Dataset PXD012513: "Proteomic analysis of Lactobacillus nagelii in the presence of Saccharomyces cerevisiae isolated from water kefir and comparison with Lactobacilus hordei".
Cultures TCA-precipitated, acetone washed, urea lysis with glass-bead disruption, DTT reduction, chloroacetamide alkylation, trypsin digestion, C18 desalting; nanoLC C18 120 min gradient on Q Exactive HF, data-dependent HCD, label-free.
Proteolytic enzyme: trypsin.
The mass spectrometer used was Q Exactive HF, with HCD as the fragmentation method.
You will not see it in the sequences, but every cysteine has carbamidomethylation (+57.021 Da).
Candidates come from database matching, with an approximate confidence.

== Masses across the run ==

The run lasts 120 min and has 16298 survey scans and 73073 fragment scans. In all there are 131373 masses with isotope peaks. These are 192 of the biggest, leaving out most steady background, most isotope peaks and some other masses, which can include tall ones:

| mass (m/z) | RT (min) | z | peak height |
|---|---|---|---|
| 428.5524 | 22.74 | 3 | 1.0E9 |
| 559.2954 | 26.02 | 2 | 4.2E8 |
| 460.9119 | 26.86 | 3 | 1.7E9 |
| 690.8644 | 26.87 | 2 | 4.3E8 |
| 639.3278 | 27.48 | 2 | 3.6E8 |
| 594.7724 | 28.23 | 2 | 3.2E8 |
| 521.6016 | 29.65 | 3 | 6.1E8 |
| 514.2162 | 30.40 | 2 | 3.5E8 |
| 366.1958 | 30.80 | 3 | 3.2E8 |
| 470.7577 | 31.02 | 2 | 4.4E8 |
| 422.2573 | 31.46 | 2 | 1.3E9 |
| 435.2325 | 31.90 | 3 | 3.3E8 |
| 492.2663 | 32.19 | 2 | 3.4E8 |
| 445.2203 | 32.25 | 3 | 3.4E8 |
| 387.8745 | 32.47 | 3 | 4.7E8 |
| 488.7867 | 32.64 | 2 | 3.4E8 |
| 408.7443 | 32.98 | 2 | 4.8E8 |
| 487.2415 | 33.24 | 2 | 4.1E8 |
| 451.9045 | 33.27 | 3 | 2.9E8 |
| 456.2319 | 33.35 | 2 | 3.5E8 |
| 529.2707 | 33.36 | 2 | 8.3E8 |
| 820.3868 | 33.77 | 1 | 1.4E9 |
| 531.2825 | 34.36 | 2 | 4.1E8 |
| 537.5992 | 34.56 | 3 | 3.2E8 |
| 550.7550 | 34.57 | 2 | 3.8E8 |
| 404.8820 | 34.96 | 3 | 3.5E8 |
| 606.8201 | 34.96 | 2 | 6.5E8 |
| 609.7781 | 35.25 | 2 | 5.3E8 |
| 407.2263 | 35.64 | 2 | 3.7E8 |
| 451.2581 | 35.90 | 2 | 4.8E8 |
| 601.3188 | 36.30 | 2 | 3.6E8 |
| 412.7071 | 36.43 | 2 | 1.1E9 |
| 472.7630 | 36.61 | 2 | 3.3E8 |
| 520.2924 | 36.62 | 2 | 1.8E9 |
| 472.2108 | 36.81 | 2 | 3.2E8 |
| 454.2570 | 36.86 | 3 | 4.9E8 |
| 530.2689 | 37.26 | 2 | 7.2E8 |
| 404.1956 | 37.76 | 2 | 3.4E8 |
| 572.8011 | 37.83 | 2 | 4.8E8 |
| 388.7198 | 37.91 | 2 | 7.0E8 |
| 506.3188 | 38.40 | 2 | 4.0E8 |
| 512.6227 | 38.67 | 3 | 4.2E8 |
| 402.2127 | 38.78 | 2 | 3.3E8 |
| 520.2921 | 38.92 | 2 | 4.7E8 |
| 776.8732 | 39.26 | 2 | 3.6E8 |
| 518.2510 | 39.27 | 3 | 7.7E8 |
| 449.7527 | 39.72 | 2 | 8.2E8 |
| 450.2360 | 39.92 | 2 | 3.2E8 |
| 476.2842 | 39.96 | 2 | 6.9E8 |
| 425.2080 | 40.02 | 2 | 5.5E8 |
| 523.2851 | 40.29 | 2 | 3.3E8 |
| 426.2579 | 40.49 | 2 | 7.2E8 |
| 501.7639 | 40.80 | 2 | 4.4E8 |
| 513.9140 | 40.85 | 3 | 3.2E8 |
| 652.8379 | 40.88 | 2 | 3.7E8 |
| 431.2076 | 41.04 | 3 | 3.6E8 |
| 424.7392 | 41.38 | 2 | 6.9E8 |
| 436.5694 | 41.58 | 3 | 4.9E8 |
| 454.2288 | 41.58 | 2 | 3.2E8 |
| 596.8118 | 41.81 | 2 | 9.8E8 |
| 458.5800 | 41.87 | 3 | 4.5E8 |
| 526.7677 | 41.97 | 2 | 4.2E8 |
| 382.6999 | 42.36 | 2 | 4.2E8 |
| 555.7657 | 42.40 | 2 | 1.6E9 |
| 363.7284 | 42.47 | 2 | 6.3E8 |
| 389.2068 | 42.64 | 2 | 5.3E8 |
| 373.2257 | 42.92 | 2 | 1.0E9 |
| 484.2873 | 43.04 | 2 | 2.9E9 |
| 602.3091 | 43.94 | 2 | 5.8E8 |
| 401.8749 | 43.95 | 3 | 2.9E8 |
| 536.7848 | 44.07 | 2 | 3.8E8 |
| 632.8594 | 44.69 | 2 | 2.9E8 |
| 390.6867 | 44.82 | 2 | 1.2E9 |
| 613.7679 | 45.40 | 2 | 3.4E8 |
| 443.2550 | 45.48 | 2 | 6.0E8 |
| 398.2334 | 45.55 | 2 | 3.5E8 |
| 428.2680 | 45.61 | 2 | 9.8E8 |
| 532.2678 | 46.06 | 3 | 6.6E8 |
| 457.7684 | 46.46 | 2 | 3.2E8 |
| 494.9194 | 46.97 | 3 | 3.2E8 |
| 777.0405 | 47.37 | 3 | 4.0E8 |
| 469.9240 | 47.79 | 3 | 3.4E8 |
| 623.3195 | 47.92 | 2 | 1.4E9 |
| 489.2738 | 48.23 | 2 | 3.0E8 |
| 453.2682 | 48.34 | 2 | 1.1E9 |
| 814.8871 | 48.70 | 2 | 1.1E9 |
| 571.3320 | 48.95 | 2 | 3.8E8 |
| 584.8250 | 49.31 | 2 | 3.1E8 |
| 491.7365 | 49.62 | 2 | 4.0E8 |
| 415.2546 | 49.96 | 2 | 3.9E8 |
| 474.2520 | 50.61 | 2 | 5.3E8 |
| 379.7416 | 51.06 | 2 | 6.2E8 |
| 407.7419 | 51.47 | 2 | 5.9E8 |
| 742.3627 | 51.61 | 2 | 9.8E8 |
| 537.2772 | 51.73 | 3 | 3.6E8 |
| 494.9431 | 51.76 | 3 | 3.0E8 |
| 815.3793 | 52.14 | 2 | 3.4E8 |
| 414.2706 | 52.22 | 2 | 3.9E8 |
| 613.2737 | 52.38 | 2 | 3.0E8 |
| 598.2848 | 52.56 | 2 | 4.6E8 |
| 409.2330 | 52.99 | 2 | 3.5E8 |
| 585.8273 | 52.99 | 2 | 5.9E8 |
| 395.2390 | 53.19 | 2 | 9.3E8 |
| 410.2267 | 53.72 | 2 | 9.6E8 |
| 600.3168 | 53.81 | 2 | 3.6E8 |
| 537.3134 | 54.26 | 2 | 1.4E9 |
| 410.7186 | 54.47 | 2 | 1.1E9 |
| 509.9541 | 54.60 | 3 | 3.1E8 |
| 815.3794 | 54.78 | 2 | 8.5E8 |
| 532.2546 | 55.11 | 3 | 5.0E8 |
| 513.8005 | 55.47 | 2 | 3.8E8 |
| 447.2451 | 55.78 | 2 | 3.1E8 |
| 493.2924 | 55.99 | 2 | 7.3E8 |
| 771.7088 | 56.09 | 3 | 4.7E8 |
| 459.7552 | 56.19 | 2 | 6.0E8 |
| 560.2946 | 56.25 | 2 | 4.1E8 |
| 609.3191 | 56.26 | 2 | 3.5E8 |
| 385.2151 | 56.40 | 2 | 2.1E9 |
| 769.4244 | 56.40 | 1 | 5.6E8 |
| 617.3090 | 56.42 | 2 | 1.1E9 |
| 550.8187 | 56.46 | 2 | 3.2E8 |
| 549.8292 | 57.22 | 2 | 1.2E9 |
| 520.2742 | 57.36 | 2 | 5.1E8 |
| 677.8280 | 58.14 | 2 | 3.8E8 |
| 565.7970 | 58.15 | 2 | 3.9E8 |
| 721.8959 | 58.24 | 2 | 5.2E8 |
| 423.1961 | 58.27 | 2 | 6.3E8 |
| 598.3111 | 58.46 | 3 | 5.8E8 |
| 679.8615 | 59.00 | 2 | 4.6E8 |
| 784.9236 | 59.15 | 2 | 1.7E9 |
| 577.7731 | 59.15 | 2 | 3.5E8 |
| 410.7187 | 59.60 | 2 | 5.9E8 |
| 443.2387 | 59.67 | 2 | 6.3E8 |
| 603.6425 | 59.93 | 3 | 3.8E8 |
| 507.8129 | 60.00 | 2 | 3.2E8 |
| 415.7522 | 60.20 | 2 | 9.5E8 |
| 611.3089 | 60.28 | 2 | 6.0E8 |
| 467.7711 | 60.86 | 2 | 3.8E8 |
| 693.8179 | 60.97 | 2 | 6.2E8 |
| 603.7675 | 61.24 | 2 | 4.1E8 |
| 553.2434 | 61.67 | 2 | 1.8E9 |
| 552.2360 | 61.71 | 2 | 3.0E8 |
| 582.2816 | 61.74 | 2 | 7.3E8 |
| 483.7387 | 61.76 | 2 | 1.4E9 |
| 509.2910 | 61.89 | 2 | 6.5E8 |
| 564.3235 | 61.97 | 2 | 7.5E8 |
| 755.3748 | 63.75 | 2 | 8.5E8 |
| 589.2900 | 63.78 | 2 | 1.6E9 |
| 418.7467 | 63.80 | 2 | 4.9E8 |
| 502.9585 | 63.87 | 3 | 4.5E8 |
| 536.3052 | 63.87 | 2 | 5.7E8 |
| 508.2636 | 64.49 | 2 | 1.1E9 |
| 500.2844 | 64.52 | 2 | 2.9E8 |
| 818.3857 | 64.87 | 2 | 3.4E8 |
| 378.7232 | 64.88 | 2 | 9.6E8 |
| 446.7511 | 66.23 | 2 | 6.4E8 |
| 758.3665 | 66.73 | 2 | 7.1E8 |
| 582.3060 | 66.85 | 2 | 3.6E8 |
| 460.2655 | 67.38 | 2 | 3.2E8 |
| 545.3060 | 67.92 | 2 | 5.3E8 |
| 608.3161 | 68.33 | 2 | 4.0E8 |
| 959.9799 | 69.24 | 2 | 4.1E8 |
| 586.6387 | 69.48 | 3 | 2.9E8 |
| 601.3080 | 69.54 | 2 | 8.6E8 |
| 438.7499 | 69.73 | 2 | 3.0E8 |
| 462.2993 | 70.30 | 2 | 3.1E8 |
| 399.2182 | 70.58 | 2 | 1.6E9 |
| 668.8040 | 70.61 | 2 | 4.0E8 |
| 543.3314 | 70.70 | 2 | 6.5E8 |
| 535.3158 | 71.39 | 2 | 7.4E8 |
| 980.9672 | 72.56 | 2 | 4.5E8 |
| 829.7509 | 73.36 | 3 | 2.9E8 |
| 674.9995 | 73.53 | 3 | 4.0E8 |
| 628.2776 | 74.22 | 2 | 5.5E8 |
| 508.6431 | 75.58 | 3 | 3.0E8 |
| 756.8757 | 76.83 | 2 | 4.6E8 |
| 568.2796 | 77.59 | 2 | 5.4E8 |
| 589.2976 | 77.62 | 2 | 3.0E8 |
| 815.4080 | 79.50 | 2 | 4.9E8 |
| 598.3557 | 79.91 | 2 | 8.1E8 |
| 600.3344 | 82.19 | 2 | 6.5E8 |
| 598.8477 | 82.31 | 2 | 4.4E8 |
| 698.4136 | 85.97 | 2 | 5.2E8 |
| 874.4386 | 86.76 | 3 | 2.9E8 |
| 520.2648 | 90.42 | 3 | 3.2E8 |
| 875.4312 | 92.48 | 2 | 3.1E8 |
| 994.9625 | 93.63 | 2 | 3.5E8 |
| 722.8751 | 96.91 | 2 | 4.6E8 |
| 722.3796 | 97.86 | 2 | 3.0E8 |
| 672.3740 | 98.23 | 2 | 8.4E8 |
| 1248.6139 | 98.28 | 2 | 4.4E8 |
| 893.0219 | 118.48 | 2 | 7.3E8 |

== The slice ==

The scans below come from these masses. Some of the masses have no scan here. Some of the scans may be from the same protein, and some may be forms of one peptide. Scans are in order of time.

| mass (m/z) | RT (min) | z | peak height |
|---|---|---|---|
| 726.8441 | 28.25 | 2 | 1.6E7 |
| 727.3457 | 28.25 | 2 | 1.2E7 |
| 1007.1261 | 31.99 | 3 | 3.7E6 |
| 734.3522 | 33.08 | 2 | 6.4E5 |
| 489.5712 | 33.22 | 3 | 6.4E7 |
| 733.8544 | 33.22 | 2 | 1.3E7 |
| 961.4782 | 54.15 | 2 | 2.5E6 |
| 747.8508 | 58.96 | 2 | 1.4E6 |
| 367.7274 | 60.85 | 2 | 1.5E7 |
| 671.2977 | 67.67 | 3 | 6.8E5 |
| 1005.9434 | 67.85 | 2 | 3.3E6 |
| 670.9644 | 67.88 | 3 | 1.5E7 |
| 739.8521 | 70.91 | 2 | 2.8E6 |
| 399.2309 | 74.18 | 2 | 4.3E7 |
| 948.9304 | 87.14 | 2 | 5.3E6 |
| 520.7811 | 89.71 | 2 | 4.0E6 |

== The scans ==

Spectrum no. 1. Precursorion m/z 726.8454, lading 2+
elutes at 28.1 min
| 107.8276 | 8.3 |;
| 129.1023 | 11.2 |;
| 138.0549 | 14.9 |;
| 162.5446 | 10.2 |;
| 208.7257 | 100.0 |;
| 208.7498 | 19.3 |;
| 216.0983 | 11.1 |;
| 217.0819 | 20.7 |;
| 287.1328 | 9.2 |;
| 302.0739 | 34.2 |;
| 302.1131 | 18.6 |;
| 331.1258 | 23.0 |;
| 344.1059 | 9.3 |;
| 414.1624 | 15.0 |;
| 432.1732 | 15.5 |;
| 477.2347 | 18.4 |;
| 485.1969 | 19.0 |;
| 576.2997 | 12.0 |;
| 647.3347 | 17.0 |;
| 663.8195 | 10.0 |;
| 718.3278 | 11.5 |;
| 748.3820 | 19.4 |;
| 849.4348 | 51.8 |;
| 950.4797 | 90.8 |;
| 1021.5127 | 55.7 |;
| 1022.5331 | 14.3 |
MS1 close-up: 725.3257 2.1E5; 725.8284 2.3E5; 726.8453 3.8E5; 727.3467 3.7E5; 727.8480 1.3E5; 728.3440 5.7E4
Matched peaks: y5 477.2347; y6 +V 576.2997; y7 +A 647.3347; y8 +T 748.3820; y9 +T 849.4348; y10 +T 950.4797; y11 +A 1021.5127; b2 +TD 217.0819; b3 +N 331.1258; b4 +T 432.1732; y1-18 129.1023; b4-18 414.1624; b5-18 485.1969; precursor-17^2+ 718.3278; internal NT 216.0983; internal NTA 287.1328
Peptide: TDNTATTTAVGDSAK
Conf.: firm, 99%
Protein: Gram-positive cocci surface proteins LPxTG domain-containing protein (BSQ49_12635, A0A3S6QXX4, Liquorilactobacillus hordei)

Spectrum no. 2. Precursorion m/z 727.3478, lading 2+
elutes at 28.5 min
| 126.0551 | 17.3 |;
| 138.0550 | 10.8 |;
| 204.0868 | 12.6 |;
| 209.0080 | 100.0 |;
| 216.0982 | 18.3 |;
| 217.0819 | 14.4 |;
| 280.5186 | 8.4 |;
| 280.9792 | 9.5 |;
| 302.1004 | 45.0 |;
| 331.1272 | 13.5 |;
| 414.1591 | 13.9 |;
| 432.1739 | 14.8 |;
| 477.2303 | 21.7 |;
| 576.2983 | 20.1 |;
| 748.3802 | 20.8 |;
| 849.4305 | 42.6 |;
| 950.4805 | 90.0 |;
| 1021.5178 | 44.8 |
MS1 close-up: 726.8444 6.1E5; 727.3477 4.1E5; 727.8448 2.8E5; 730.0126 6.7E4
Matched peaks: y5 477.2303; y6 +V 576.2983; y8 +TA 748.3802; y9 +T 849.4305; y10 +T 950.4805; y11 +A 1021.5178; b2 +TD 217.0819; b3 +N 331.1272; b4 +T 432.1739; b4-18 414.1591; internal NT 216.0982
Peptide: TDNTATTTAVGDSAK picked at isotope +1
Conf.: firm, 99%
Protein: Gram-positive cocci surface proteins LPxTG domain-containing protein (BSQ49_12635, A0A3S6QXX4, Liquorilactobacillus hordei)

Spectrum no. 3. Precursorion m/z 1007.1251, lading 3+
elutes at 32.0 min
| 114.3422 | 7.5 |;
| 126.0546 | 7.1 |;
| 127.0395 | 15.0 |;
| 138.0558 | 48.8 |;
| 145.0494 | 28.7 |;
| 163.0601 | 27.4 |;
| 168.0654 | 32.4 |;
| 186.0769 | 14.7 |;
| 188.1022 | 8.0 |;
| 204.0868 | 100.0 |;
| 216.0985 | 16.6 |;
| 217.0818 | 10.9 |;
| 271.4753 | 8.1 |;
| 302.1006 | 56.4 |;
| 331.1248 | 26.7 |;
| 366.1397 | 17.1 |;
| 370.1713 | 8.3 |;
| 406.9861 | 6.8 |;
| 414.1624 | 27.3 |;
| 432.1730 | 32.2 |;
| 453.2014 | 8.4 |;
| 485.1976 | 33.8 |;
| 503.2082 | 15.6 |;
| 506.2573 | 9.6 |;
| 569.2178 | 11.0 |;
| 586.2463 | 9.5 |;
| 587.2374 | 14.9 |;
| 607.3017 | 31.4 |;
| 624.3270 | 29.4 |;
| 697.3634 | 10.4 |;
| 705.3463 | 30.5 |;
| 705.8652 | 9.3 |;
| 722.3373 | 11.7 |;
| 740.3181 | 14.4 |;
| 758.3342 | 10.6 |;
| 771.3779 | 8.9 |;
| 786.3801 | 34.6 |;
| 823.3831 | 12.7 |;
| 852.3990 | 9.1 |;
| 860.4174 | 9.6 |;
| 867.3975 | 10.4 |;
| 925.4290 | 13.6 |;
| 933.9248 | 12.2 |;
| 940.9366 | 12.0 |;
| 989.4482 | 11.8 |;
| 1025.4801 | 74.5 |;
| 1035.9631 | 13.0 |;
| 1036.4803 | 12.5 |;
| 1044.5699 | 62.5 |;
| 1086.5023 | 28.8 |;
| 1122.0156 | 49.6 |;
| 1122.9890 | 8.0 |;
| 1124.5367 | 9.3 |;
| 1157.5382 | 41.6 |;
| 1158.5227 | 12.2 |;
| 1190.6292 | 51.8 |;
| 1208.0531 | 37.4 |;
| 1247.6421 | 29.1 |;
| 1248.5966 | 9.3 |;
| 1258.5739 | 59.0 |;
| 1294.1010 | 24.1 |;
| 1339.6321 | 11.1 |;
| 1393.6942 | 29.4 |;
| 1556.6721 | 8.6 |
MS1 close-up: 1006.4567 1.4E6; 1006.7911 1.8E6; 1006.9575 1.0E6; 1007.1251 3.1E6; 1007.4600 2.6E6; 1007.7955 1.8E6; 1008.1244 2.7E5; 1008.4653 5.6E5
Matched peaks: y5 506.2573; y6 +T 607.3017; y7 +D 722.3373; y8 +T 823.3831; y10 +TT 1025.4801; y11 +V 1124.5367; y13 +NT 1339.6321; y20^2+ 1035.9631; y21^2+ +T 1086.5023; y22^2+ +A 1122.0156; y23^2+ +A 1157.5382; y24^2+ +T 1208.0531; y25^2+ +T 1258.5739; y26^2+ +A 1294.1010; b2 +TD 217.0818; b3 +N 331.1248; b4 +T 432.1730; b5 +A 503.2082; y18-18^2+ 940.9366; b4-18 414.1624; b5-18 485.1976; b6-18 586.2463; b6-17 587.2374; b8-18 758.3342; internal NT-28 188.1022; internal NT 216.0985
Peptide: TDNTATTAATGDNTKTDNTVTTTDTGNSTK picked at isotope +1
Conf.: firm, 99%
Protein: Gram-positive cocci surface proteins LPxTG domain-containing protein (BSQ49_12635, A0A3S6QXX4, Liquorilactobacillus hordei)

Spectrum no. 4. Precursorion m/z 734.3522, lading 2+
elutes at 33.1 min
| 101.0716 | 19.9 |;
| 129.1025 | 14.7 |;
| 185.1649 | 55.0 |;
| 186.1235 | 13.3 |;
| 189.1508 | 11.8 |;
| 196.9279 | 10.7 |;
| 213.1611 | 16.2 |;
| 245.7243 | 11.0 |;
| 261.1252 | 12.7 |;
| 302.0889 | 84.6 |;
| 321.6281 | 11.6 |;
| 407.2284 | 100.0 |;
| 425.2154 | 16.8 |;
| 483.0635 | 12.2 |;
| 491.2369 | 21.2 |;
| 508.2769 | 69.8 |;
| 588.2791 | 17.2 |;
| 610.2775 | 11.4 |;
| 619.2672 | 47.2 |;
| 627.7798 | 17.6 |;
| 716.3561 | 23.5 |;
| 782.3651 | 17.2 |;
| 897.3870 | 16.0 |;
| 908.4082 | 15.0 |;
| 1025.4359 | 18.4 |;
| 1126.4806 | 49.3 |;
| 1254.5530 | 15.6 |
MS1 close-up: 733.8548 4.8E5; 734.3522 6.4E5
Matched peaks: y3 +YSR 425.2154; y4 +Y 588.2791; y6 +GH 782.3651; y7 +D 897.3870; y10 +QTQ 1254.5530; y10^2+ 627.7798; b2 +LV 213.1611; y10-17^2+ 619.2672; a2 185.1649; Imm-Q 101.0716
Peptide: LVQTQDGHYYSR picked at isotope +1
Conf.: firm, 99%
Protein: Gram-positive cocci surface proteins LPxTG domain-containing protein (BSQ49_12635, A0A3S6QXX4, Liquorilactobacillus hordei)

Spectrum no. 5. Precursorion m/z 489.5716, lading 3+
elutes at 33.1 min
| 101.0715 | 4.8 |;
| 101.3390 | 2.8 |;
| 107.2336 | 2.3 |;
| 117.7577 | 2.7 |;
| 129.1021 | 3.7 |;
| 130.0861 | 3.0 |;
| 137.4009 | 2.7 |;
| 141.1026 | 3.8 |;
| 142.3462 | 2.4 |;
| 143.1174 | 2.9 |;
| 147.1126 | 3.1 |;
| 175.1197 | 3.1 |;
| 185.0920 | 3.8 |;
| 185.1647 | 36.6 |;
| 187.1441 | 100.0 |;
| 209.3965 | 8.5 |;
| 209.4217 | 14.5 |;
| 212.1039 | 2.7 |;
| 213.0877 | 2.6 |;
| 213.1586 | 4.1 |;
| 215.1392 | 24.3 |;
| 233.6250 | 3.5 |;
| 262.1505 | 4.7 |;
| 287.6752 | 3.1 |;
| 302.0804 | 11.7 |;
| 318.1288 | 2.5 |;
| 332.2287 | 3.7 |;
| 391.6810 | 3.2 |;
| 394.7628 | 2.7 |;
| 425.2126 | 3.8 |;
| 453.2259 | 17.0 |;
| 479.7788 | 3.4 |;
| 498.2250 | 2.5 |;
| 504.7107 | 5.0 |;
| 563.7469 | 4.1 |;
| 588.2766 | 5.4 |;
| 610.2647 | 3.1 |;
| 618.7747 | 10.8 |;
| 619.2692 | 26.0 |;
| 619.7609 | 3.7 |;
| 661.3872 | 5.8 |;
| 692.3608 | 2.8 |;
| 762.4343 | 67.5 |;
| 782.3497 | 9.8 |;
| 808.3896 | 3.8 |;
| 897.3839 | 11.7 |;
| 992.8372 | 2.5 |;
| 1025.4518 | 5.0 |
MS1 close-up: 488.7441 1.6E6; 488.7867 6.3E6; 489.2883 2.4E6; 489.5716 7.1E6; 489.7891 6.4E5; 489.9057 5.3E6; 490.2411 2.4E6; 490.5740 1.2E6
Matched peaks: y1 +R 175.1197; y2 +S 262.1505; y3 +Y 425.2126; y4 +Y 588.2766; y6 +GH 782.3497; y6^2+ 391.6810; y7 +D 897.3839; y9^2+ +TQ 563.7469; b2 +LV 213.1586; y8-17^2+ 504.7107; y10-18^2+ 618.7747; y10-17^2+ 619.2692; a2 185.1647; Imm-Q 101.0715
Peptide: LVQTQDGHYYSR
Conf.: firm, 99%
Protein: Gram-positive cocci surface proteins LPxTG domain-containing protein (BSQ49_12635, A0A3S6QXX4, Liquorilactobacillus hordei)

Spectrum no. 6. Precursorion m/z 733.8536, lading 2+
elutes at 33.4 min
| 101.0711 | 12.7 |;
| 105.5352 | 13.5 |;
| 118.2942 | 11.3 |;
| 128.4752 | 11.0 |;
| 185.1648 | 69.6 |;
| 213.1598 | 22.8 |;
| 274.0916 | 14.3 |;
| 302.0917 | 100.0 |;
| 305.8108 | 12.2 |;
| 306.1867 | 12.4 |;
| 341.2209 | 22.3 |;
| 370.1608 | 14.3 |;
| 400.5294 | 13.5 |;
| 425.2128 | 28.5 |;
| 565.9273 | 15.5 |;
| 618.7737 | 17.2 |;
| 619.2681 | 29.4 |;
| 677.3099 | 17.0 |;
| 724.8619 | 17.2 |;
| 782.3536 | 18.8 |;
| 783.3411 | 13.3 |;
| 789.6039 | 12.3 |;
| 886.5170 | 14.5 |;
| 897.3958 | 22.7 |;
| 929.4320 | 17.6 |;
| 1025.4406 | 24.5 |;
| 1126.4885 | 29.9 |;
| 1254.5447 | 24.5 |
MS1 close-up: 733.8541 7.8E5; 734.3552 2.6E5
Same neutral mass as scan 5, at another charge and at about the same time. Shared peaks include that scan's b2, y3 and y6.
Matched peaks: y3 +YSR 425.2128; y6 +GHY 782.3536; y8 +QD 1025.4406; y9 +T 1126.4885; y10 +Q 1254.5447; y11^2+ +V 677.3099; b2 +LV 213.1598; b3 +Q 341.2209; y10-18^2+ 618.7737; y10-17^2+ 619.2681; a2 185.1648; Imm-Q 101.0711
Peptide: LVQTQDGHYYSR
Conf.: firm, 99%
Protein: Gram-positive cocci surface proteins LPxTG domain-containing protein (BSQ49_12635, A0A3S6QXX4, Liquorilactobacillus hordei)

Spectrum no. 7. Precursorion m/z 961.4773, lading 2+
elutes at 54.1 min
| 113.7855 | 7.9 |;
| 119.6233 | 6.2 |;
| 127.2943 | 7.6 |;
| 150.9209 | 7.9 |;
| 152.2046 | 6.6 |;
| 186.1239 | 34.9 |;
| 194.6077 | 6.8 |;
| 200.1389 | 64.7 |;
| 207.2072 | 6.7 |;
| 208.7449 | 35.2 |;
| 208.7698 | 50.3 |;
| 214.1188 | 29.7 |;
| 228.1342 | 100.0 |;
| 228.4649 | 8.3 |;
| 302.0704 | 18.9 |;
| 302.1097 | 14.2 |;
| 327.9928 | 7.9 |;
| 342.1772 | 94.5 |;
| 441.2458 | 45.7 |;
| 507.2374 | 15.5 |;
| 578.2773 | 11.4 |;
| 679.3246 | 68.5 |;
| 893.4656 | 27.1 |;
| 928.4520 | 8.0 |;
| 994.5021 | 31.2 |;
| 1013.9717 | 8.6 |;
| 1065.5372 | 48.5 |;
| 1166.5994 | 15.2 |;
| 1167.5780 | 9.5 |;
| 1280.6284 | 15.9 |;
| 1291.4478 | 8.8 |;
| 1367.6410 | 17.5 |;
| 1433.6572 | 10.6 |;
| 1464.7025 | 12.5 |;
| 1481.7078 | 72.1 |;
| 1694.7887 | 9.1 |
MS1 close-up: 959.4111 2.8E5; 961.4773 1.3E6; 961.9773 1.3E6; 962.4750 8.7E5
Matched peaks: y5 507.2374; y6 +A 578.2773; y7 +T 679.3246; y9 +TI 893.4656; y10 +T 994.5021; y11 +A 1065.5372; y12 +T 1166.5994; y13 +N 1280.6284; y15 +NS 1481.7078; b2 +NI 228.1342; b3 +N 342.1772; b4 +V 441.2458; b9 928.4520; a2 200.1389; internal NV-28 186.1239; internal NV 214.1188
Peptide: NINVNSNTATTITASDSAK
Conf.: firm, 99%
Protein: Gram-positive cocci surface proteins LPxTG domain-containing protein (BSQ49_12635, A0A3S6QXX4, Liquorilactobacillus hordei)

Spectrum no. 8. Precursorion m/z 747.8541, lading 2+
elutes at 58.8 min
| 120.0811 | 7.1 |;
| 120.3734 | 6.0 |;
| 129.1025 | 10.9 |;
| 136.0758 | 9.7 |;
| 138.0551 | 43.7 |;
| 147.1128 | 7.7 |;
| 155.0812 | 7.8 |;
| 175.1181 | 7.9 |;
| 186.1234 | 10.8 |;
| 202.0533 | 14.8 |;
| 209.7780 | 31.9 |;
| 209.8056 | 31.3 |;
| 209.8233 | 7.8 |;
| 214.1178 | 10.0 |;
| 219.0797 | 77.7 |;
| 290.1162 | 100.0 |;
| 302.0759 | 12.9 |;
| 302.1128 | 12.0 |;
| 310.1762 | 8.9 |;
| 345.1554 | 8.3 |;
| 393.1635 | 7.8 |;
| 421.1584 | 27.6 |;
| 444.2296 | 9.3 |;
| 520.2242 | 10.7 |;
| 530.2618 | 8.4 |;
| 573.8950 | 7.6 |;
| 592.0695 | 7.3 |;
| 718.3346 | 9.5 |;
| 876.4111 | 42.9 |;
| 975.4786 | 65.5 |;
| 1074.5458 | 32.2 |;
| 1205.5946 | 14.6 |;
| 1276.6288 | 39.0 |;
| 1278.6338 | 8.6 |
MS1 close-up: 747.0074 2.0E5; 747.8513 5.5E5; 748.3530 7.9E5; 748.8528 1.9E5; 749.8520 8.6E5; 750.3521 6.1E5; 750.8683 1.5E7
Matched peaks: y1 +K 147.1128; y2 +Y 310.1762; y4 +GY 530.2618; y6 +ST 718.3346; y8 +SA 876.4111; y9 +V 975.4786; y10 +V 1074.5458; y11 +M 1205.5946; y12 +A 1276.6288; b2 +AM[Oxidation] 219.0797; b3 +A 290.1162; b4 +M 421.1584; b5 +V 520.2242; y1-18 129.1025; b2-64 155.0812; a4 393.1635; Imm-Y 136.0758
Peptide: AM[Oxidation]AMVVSASTGYYK
Conf.: firm, 99%
Protein: Gram-positive cocci surface proteins LPxTG domain-containing protein (BSQ49_12635, A0A3S6QXX4, Liquorilactobacillus hordei)

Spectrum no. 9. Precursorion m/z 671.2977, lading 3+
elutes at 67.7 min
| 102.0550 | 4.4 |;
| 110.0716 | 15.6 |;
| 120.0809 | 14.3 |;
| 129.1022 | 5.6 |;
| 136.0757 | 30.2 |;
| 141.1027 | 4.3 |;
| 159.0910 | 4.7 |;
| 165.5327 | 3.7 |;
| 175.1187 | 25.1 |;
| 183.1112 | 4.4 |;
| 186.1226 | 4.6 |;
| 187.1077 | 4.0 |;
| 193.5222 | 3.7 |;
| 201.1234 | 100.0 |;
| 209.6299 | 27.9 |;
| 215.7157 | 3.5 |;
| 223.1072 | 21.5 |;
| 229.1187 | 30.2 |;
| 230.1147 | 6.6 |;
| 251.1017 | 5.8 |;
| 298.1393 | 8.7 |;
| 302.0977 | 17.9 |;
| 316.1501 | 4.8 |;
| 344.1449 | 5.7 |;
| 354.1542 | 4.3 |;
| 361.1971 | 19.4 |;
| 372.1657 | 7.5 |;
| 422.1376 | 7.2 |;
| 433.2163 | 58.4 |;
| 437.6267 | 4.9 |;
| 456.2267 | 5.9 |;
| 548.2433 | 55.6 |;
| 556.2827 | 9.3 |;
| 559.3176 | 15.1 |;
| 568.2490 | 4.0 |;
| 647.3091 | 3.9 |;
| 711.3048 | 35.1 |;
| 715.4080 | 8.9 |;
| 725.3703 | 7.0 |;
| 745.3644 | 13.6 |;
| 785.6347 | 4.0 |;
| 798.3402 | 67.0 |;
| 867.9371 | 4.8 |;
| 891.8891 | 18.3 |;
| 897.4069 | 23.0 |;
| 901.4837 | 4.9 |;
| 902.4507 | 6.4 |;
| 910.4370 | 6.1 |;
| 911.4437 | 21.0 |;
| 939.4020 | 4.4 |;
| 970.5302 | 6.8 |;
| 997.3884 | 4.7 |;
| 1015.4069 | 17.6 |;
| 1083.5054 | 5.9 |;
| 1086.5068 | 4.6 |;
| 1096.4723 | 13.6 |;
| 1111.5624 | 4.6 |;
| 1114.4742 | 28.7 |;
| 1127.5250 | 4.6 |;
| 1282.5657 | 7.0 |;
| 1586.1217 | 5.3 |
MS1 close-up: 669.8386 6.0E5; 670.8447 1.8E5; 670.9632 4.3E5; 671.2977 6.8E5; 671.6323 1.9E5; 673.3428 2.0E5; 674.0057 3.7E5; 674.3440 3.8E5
Matched peaks: y1 +R 175.1187; y4 +GSN 433.2163; y5 +D 548.2433; y6 +Y 711.3048; y7 +S 798.3402; y8 +V 897.4069; y10 +SV 1083.5054; y16^2+ 891.8891; b2 +DL 229.1187; b3 +D 344.1449; b9 1015.4069; b10 +V 1114.4742; b10-18 1096.4723; b12-18 1282.5657; a2 201.1234; a3 316.1501; internal SV 187.1077; internal SY-28 223.1072; internal SY 251.1017; Imm-H 110.0716; Imm-F 120.0809; Imm-Y 136.0757
Peptide: DLDGQFHDSVVSYDGSNR picked at isotope +1
Conf.: firm, 99%
Protein: Gram-positive cocci surface proteins LPxTG domain-containing protein (BSQ49_12635, A0A3S6QXX4, Liquorilactobacillus hordei)

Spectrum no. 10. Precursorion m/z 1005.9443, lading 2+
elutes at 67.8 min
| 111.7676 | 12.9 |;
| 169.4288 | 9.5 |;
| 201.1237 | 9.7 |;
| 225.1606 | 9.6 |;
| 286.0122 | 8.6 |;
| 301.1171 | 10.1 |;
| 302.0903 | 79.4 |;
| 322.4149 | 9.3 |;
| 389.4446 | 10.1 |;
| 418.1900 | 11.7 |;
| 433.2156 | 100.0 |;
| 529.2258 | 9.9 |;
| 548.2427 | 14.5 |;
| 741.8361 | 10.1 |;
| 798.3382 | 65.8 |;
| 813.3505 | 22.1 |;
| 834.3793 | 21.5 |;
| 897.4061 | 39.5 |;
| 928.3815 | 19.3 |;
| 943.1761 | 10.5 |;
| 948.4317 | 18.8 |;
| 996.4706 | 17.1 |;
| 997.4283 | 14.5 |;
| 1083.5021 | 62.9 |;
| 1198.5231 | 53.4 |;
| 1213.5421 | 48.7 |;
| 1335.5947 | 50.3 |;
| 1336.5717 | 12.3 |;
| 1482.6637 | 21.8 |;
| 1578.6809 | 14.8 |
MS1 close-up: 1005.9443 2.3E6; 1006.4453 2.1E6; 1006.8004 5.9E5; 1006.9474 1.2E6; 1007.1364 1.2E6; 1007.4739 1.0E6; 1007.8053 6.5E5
Matched peaks: y4 433.2156; y5 +D 548.2427; y7 +SY 798.3382; y8 +V 897.4061; y9 +V 996.4706; y10 +S 1083.5021; y11 +D 1198.5231; y12 +H 1335.5947; y13 +F 1482.6637; y13^2+ 741.8361; y15^2+ +GQ 834.3793; y17^2+ +LD 948.4317; b5 529.2258; b7 +FH 813.3505; b8 +D 928.3815; b11 +SVV 1213.5421; b14 +SYD 1578.6809; a2 201.1237; precursor-17^2+ 997.4283; internal DGQ 301.1171
Peptide: DLDGQFHDSVVSYDGSNR
Conf.: firm, 99%
Protein: Gram-positive cocci surface proteins LPxTG domain-containing protein (BSQ49_12635, A0A3S6QXX4, Liquorilactobacillus hordei)

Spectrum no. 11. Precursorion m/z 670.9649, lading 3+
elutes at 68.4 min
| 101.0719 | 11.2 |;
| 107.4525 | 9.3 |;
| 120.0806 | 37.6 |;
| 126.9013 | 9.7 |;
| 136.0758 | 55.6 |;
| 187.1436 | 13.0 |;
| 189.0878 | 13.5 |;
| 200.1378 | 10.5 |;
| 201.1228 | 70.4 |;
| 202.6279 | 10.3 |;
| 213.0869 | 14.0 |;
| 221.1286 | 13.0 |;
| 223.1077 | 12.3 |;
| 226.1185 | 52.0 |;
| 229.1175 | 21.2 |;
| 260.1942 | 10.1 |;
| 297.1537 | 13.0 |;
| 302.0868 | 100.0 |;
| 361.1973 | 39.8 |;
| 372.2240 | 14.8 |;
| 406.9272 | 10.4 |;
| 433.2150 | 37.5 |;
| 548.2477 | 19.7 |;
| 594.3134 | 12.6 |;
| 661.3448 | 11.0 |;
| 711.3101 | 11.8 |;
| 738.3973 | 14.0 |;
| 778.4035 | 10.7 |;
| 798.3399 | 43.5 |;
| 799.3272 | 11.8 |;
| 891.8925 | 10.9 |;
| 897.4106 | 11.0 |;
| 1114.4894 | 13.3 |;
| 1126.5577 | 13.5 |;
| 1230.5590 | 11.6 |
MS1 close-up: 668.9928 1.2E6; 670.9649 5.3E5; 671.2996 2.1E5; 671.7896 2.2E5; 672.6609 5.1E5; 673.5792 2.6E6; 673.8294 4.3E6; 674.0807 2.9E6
The same neutral mass as scan 10, in a different charge state. Recurring here: scan 10's y4, y5, y7 and y8.
Matched peaks: y4 433.2150; y5 +D 548.2477; y6 +Y 711.3101; y7 +S 798.3399; y8 +V 897.4106; y16^2+ 891.8925; b2 +DL 229.1175; b10 1114.4894; a2 201.1228; Imm-Q 101.0719; Imm-F 120.0806; Imm-Y 136.0758
Peptide: DLDGQFHDSVVSYDGSNR
Conf.: good, 90%
Protein: Gram-positive cocci surface proteins LPxTG domain-containing protein (BSQ49_12635, A0A3S6QXX4, Liquorilactobacillus hordei)

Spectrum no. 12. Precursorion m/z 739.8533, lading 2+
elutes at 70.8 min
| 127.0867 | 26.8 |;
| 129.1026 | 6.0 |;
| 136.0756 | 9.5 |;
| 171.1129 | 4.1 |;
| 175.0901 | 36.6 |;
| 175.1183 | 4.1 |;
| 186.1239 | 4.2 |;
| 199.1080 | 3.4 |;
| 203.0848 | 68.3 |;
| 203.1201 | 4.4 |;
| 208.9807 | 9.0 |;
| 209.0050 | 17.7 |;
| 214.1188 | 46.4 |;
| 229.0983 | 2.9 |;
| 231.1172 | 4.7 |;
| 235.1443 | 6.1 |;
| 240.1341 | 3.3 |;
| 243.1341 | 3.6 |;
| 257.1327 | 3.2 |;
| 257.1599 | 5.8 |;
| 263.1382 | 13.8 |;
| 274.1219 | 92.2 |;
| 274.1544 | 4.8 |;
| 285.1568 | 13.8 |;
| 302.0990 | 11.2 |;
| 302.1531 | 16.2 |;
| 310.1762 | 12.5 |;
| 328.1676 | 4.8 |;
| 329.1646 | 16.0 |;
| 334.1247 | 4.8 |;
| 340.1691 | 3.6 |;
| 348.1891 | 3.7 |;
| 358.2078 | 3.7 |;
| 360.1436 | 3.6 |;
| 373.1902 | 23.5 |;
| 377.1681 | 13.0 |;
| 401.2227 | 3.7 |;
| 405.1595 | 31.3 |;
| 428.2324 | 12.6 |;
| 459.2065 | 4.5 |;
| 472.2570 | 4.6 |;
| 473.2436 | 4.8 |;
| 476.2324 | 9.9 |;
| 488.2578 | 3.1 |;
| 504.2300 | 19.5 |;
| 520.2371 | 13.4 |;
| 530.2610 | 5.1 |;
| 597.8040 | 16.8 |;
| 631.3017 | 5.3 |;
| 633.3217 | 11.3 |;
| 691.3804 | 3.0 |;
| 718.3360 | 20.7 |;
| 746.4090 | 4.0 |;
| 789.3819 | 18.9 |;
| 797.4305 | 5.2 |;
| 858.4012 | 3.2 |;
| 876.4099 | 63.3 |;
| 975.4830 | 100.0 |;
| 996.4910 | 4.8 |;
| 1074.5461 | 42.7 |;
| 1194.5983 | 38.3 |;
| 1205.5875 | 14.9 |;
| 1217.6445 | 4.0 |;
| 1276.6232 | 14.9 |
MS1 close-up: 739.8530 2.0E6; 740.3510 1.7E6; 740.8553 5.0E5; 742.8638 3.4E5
Compared with scan 8, this peptide measures about 16.00 Da lighter. The peaks in common include that scan's y2, y4, y6, y8, y9, y10, y11 and y12. Moved by the same mass: that scan's b2 to 203.0848, b3 to 274.1219, b4 to 405.1595, b5 to 504.2300.
Matched peaks: y2 +YK 310.1762; y3 +Y 473.2436; y4 +G 530.2610; y6 +ST 718.3360; y7 +A 789.3819; y8 +S 876.4099; y9 +V 975.4830; y10 +V 1074.5461; y11 +M 1205.5875; y12 +A 1276.6232; b2 +AM 203.0848; b3 +A 274.1219; b4 +M 405.1595; b5 +V 504.2300; y1-18 129.1026; y8-18 858.4012; a2 175.0901; a4 377.1681; a5 476.2324; internal MV-28 203.1201; internal MV 231.1172; internal AMV 302.1531; internal MAM 334.1247; internal AMVV 401.2227; Imm-Y 136.0756
Peptide: AMAMVVSASTGYYK
Conf.: firm, 99%
Protein: Gram-positive cocci surface proteins LPxTG domain-containing protein (BSQ49_12635, A0A3S6QXX4, Liquorilactobacillus hordei)

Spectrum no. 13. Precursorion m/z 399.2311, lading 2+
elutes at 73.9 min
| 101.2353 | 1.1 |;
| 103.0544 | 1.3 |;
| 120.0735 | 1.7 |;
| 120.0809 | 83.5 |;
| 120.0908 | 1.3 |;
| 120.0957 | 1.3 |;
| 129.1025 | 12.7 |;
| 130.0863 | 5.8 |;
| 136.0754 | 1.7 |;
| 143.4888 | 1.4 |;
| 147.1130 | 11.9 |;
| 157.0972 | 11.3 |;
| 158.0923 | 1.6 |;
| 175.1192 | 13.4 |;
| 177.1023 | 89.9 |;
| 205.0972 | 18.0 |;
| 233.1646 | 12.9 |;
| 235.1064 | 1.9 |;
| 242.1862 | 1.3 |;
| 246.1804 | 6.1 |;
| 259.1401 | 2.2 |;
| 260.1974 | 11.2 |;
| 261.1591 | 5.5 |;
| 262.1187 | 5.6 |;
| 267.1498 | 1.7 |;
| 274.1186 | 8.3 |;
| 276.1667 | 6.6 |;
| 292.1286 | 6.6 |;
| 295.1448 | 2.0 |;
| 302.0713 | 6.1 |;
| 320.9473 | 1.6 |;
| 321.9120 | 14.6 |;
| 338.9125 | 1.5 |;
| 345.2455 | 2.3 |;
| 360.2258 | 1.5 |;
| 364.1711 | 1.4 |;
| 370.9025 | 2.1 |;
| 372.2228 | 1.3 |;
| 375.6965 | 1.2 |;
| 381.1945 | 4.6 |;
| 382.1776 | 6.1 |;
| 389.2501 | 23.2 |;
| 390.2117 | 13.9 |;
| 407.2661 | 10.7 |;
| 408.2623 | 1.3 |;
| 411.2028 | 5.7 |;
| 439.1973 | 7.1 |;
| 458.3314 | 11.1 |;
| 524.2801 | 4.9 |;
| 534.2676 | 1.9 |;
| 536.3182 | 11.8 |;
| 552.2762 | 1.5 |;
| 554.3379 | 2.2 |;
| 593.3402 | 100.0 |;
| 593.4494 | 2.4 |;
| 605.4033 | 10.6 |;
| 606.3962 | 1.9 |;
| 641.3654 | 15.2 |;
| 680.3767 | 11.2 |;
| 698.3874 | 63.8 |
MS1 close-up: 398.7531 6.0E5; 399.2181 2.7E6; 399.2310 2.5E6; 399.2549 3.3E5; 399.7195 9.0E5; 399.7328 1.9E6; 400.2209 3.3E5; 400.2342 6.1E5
Matched peaks: y1 +K 147.1130; y2 +L 260.1974; y3 +F 407.2661; y4 +F 554.3379; y5 +S 641.3654; y6 +G 698.3874; b2 +VG 157.0972; y1-17 130.0863; y2-18 242.1862; y6-18 680.3767; a2 129.1025; internal GSF-18 274.1186; internal GSF 292.1286; internal SFF 382.1776; internal GSFF 439.1973; Imm-F 120.0809
Peptide: VGSFFLK
Conf.: firm, 99%
Protein: Gram-positive cocci surface proteins LPxTG domain-containing protein (BSQ49_12635, A0A3S6QXX4, Liquorilactobacillus hordei)
Likely also present: GFGFITR (2+), giving y1 175.1192; b2 205.0972; b3 262.1187; y2 276.1667; y3 389.2501; y4 536.3182; y5 593.3402

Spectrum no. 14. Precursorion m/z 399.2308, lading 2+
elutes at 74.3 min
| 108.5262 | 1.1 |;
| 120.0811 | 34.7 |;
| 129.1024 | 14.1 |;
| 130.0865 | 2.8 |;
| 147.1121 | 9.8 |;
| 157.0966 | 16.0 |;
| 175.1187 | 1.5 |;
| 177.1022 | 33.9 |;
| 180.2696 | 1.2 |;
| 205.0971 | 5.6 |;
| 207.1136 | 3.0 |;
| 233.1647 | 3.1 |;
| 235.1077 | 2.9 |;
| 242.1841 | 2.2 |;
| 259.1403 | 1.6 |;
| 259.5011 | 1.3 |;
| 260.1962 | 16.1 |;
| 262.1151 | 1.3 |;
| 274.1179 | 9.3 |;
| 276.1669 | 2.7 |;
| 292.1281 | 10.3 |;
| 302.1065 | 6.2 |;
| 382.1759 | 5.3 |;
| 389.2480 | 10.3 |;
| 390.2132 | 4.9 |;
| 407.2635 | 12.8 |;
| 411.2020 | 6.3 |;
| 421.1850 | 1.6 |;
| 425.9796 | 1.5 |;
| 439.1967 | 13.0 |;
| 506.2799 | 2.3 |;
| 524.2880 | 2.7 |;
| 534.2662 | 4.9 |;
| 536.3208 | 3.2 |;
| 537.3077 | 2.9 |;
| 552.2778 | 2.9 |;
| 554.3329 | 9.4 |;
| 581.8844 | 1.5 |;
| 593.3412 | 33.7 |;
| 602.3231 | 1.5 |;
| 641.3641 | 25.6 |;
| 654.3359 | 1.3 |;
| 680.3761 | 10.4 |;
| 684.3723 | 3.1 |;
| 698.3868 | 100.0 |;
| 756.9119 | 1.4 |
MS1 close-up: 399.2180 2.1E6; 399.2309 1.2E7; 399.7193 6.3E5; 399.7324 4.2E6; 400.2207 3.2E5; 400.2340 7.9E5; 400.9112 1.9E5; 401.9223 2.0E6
The same precursor as scan 13 and at about the same time. Shared peaks include that scan's b2, y1, y2, y3, y4, y5 and y6.
Matched peaks: y1 +K 147.1121; y2 +L 260.1962; y3 +F 407.2635; y4 +F 554.3329; y5 +S 641.3641; y6 +G 698.3868; b2 +VG 157.0966; y1-17 130.0865; y2-18 242.1841; y4-18 536.3208; y4-17 537.3077; y6-18 680.3761; a2 129.1024; internal SF-28 207.1136; internal SF 235.1077; internal GSF-18 274.1179; internal GSF 292.1281; internal SFF 382.1759; internal GSFF 439.1967; Imm-F 120.0811
Peptide: VGSFFLK
Conf.: firm, 99%
Protein: Gram-positive cocci surface proteins LPxTG domain-containing protein (BSQ49_12635, A0A3S6QXX4, Liquorilactobacillus hordei)

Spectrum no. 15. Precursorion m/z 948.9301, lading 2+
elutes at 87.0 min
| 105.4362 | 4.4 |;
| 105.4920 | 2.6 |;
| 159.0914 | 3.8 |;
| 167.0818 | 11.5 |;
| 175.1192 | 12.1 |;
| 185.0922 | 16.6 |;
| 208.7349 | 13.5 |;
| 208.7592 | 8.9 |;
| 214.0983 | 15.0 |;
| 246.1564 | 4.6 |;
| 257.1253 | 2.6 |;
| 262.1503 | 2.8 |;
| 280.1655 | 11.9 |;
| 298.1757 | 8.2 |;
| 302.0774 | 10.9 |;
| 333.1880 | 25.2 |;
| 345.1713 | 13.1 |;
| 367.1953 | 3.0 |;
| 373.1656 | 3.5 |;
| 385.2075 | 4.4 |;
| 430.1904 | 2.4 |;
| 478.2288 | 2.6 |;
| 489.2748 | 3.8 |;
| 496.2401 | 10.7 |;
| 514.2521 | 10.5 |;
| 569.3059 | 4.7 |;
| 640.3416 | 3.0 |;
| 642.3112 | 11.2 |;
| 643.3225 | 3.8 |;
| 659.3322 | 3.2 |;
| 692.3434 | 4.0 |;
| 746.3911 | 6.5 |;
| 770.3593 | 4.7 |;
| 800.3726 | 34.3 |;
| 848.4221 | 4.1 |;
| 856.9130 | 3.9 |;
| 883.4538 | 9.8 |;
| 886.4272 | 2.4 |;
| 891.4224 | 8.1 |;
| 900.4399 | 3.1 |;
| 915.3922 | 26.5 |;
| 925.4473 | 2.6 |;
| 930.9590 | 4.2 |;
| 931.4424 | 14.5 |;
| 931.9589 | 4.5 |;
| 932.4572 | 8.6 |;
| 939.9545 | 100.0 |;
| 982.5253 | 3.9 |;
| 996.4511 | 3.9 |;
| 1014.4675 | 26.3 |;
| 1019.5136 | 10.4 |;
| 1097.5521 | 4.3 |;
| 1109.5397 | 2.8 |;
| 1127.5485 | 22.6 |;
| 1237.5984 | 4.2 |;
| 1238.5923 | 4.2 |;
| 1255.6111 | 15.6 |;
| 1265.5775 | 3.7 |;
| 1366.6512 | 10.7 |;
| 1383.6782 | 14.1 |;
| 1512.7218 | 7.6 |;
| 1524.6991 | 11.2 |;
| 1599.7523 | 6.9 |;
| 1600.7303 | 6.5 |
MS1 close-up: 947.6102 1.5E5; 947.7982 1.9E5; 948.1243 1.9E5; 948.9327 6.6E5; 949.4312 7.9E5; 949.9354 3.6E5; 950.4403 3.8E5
Matched peaks: y1 +R 175.1192; y2 +S 262.1503; y4 +LN 489.2748; y6 +QE 746.3911; y9 +SSV 1019.5136; y11 +DM 1265.5775; y12 +T 1366.6512; y14 +GT 1524.6991; b2 +WW 373.1656; b3 +G 430.1904; a2 345.1713; Imm-W 159.0914
Peptide: WWGTTDMSSVQELNSR
Conf.: good, 90%
Protein: Gram-positive cocci surface proteins LPxTG domain-containing protein (BSQ49_12635, A0A3S6QXX4, Liquorilactobacillus hordei)

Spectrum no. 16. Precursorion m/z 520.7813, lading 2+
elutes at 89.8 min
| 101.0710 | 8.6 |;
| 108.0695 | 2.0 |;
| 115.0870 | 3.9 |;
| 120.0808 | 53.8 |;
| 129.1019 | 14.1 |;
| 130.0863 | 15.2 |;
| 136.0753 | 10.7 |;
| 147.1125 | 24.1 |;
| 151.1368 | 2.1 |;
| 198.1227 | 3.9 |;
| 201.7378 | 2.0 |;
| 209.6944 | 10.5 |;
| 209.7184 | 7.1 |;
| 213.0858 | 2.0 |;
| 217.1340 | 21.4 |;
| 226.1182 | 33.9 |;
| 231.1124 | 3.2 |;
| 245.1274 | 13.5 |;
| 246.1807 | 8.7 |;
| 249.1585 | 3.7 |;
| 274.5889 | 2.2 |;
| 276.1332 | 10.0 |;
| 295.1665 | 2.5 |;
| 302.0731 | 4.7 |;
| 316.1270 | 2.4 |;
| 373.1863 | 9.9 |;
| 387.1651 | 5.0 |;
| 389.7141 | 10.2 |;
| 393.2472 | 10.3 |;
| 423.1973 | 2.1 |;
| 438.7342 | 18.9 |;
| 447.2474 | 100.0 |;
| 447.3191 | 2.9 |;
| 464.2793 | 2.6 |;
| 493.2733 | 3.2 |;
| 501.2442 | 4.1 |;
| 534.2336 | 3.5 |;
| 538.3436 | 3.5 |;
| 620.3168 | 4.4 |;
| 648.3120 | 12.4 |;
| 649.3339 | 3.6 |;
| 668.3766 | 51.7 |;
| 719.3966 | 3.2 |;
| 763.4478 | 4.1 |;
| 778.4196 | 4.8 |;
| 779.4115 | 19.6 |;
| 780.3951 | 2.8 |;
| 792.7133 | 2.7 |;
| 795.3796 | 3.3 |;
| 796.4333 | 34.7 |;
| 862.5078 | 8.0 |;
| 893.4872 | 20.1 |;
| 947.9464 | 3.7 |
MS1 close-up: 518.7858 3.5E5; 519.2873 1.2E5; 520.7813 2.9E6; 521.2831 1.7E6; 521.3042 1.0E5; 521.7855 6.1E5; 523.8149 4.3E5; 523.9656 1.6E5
Matched peaks: y1 +K 147.1125; y2 +V 246.1807; y3 +F 393.2472; y6 +FGA 668.3766; y7 +Q 796.4333; y8 +P 893.4872; y8^2+ 447.2474; b2 +FP 245.1274; b3 +Q 373.1863; b6 +FGA 648.3120; b7 +F 795.3796; y1-18 129.1019; y1-17 130.0863; y7-17 779.4115; y8-17^2+ 438.7342; a2 217.1340; a6 620.3168; internal PQ-28 198.1227; internal PQ 226.1182; internal QF 276.1332; internal PQFGA 501.2442; Imm-Q 101.0710; Imm-F 120.0808
Peptide: FPQFGAFVK
Conf.: firm, 99%
Protein: Gram-positive cocci surface proteins LPxTG domain-containing protein (BSQ49_12635, A0A3S6QXX4, Liquorilactobacillus hordei)

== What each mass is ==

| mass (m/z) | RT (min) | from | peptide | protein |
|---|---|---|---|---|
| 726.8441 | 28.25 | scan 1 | TDNTATTTAVGDSAK | Gram-positive cocci surface proteins LPxTG domain-containing protein (A0A3S6QXX4) |
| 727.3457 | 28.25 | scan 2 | TDNTATTTAVGDSAK picked at isotope +1 | Gram-positive cocci surface proteins LPxTG domain-containing protein (A0A3S6QXX4) |
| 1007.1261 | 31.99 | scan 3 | TDNTATTAATGDNTKTDNTVTTTDTGNSTK picked at isotope +1 | Gram-positive cocci surface proteins LPxTG domain-containing protein (A0A3S6QXX4) |
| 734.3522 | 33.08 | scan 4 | LVQTQDGHYYSR picked at isotope +1 | Gram-positive cocci surface proteins LPxTG domain-containing protein (A0A3S6QXX4) |
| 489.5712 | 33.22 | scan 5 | LVQTQDGHYYSR | Gram-positive cocci surface proteins LPxTG domain-containing protein (A0A3S6QXX4) |
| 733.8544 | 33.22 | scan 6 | LVQTQDGHYYSR | Gram-positive cocci surface proteins LPxTG domain-containing protein (A0A3S6QXX4) |
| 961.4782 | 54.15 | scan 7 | NINVNSNTATTITASDSAK | Gram-positive cocci surface proteins LPxTG domain-containing protein (A0A3S6QXX4) |
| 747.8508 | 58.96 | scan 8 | AM[Oxidation]AMVVSASTGYYK | Gram-positive cocci surface proteins LPxTG domain-containing protein (A0A3S6QXX4) |
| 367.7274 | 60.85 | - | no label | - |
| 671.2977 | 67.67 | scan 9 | DLDGQFHDSVVSYDGSNR picked at isotope +1 | Gram-positive cocci surface proteins LPxTG domain-containing protein (A0A3S6QXX4) |
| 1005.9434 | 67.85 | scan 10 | DLDGQFHDSVVSYDGSNR | Gram-positive cocci surface proteins LPxTG domain-containing protein (A0A3S6QXX4) |
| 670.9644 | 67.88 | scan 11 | DLDGQFHDSVVSYDGSNR | Gram-positive cocci surface proteins LPxTG domain-containing protein (A0A3S6QXX4) |
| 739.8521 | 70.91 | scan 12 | AMAMVVSASTGYYK | Gram-positive cocci surface proteins LPxTG domain-containing protein (A0A3S6QXX4) |
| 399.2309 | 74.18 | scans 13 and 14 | VGSFFLK | Gram-positive cocci surface proteins LPxTG domain-containing protein (A0A3S6QXX4) |
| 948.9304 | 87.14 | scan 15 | WWGTTDMSSVQELNSR | Gram-positive cocci surface proteins LPxTG domain-containing protein (A0A3S6QXX4) |
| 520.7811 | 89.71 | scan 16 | FPQFGAFVK | Gram-positive cocci surface proteins LPxTG domain-containing protein (A0A3S6QXX4) |

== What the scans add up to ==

- Scans 1, 2, 3, 4, 5, 6, 7, 8, 9, 10, 11, 12, 13, 14, 15 and 16: 9 peptides of Gram-positive cocci surface proteins LPxTG domain-containing protein (BSQ49_12635, A0A3S6QXX4, Liquorilactobacillus hordei). These scans cover residues 78-96, 157-186, 202-216, 297-303, 403-411, 416-461 and 487-500 of its 1271 residues.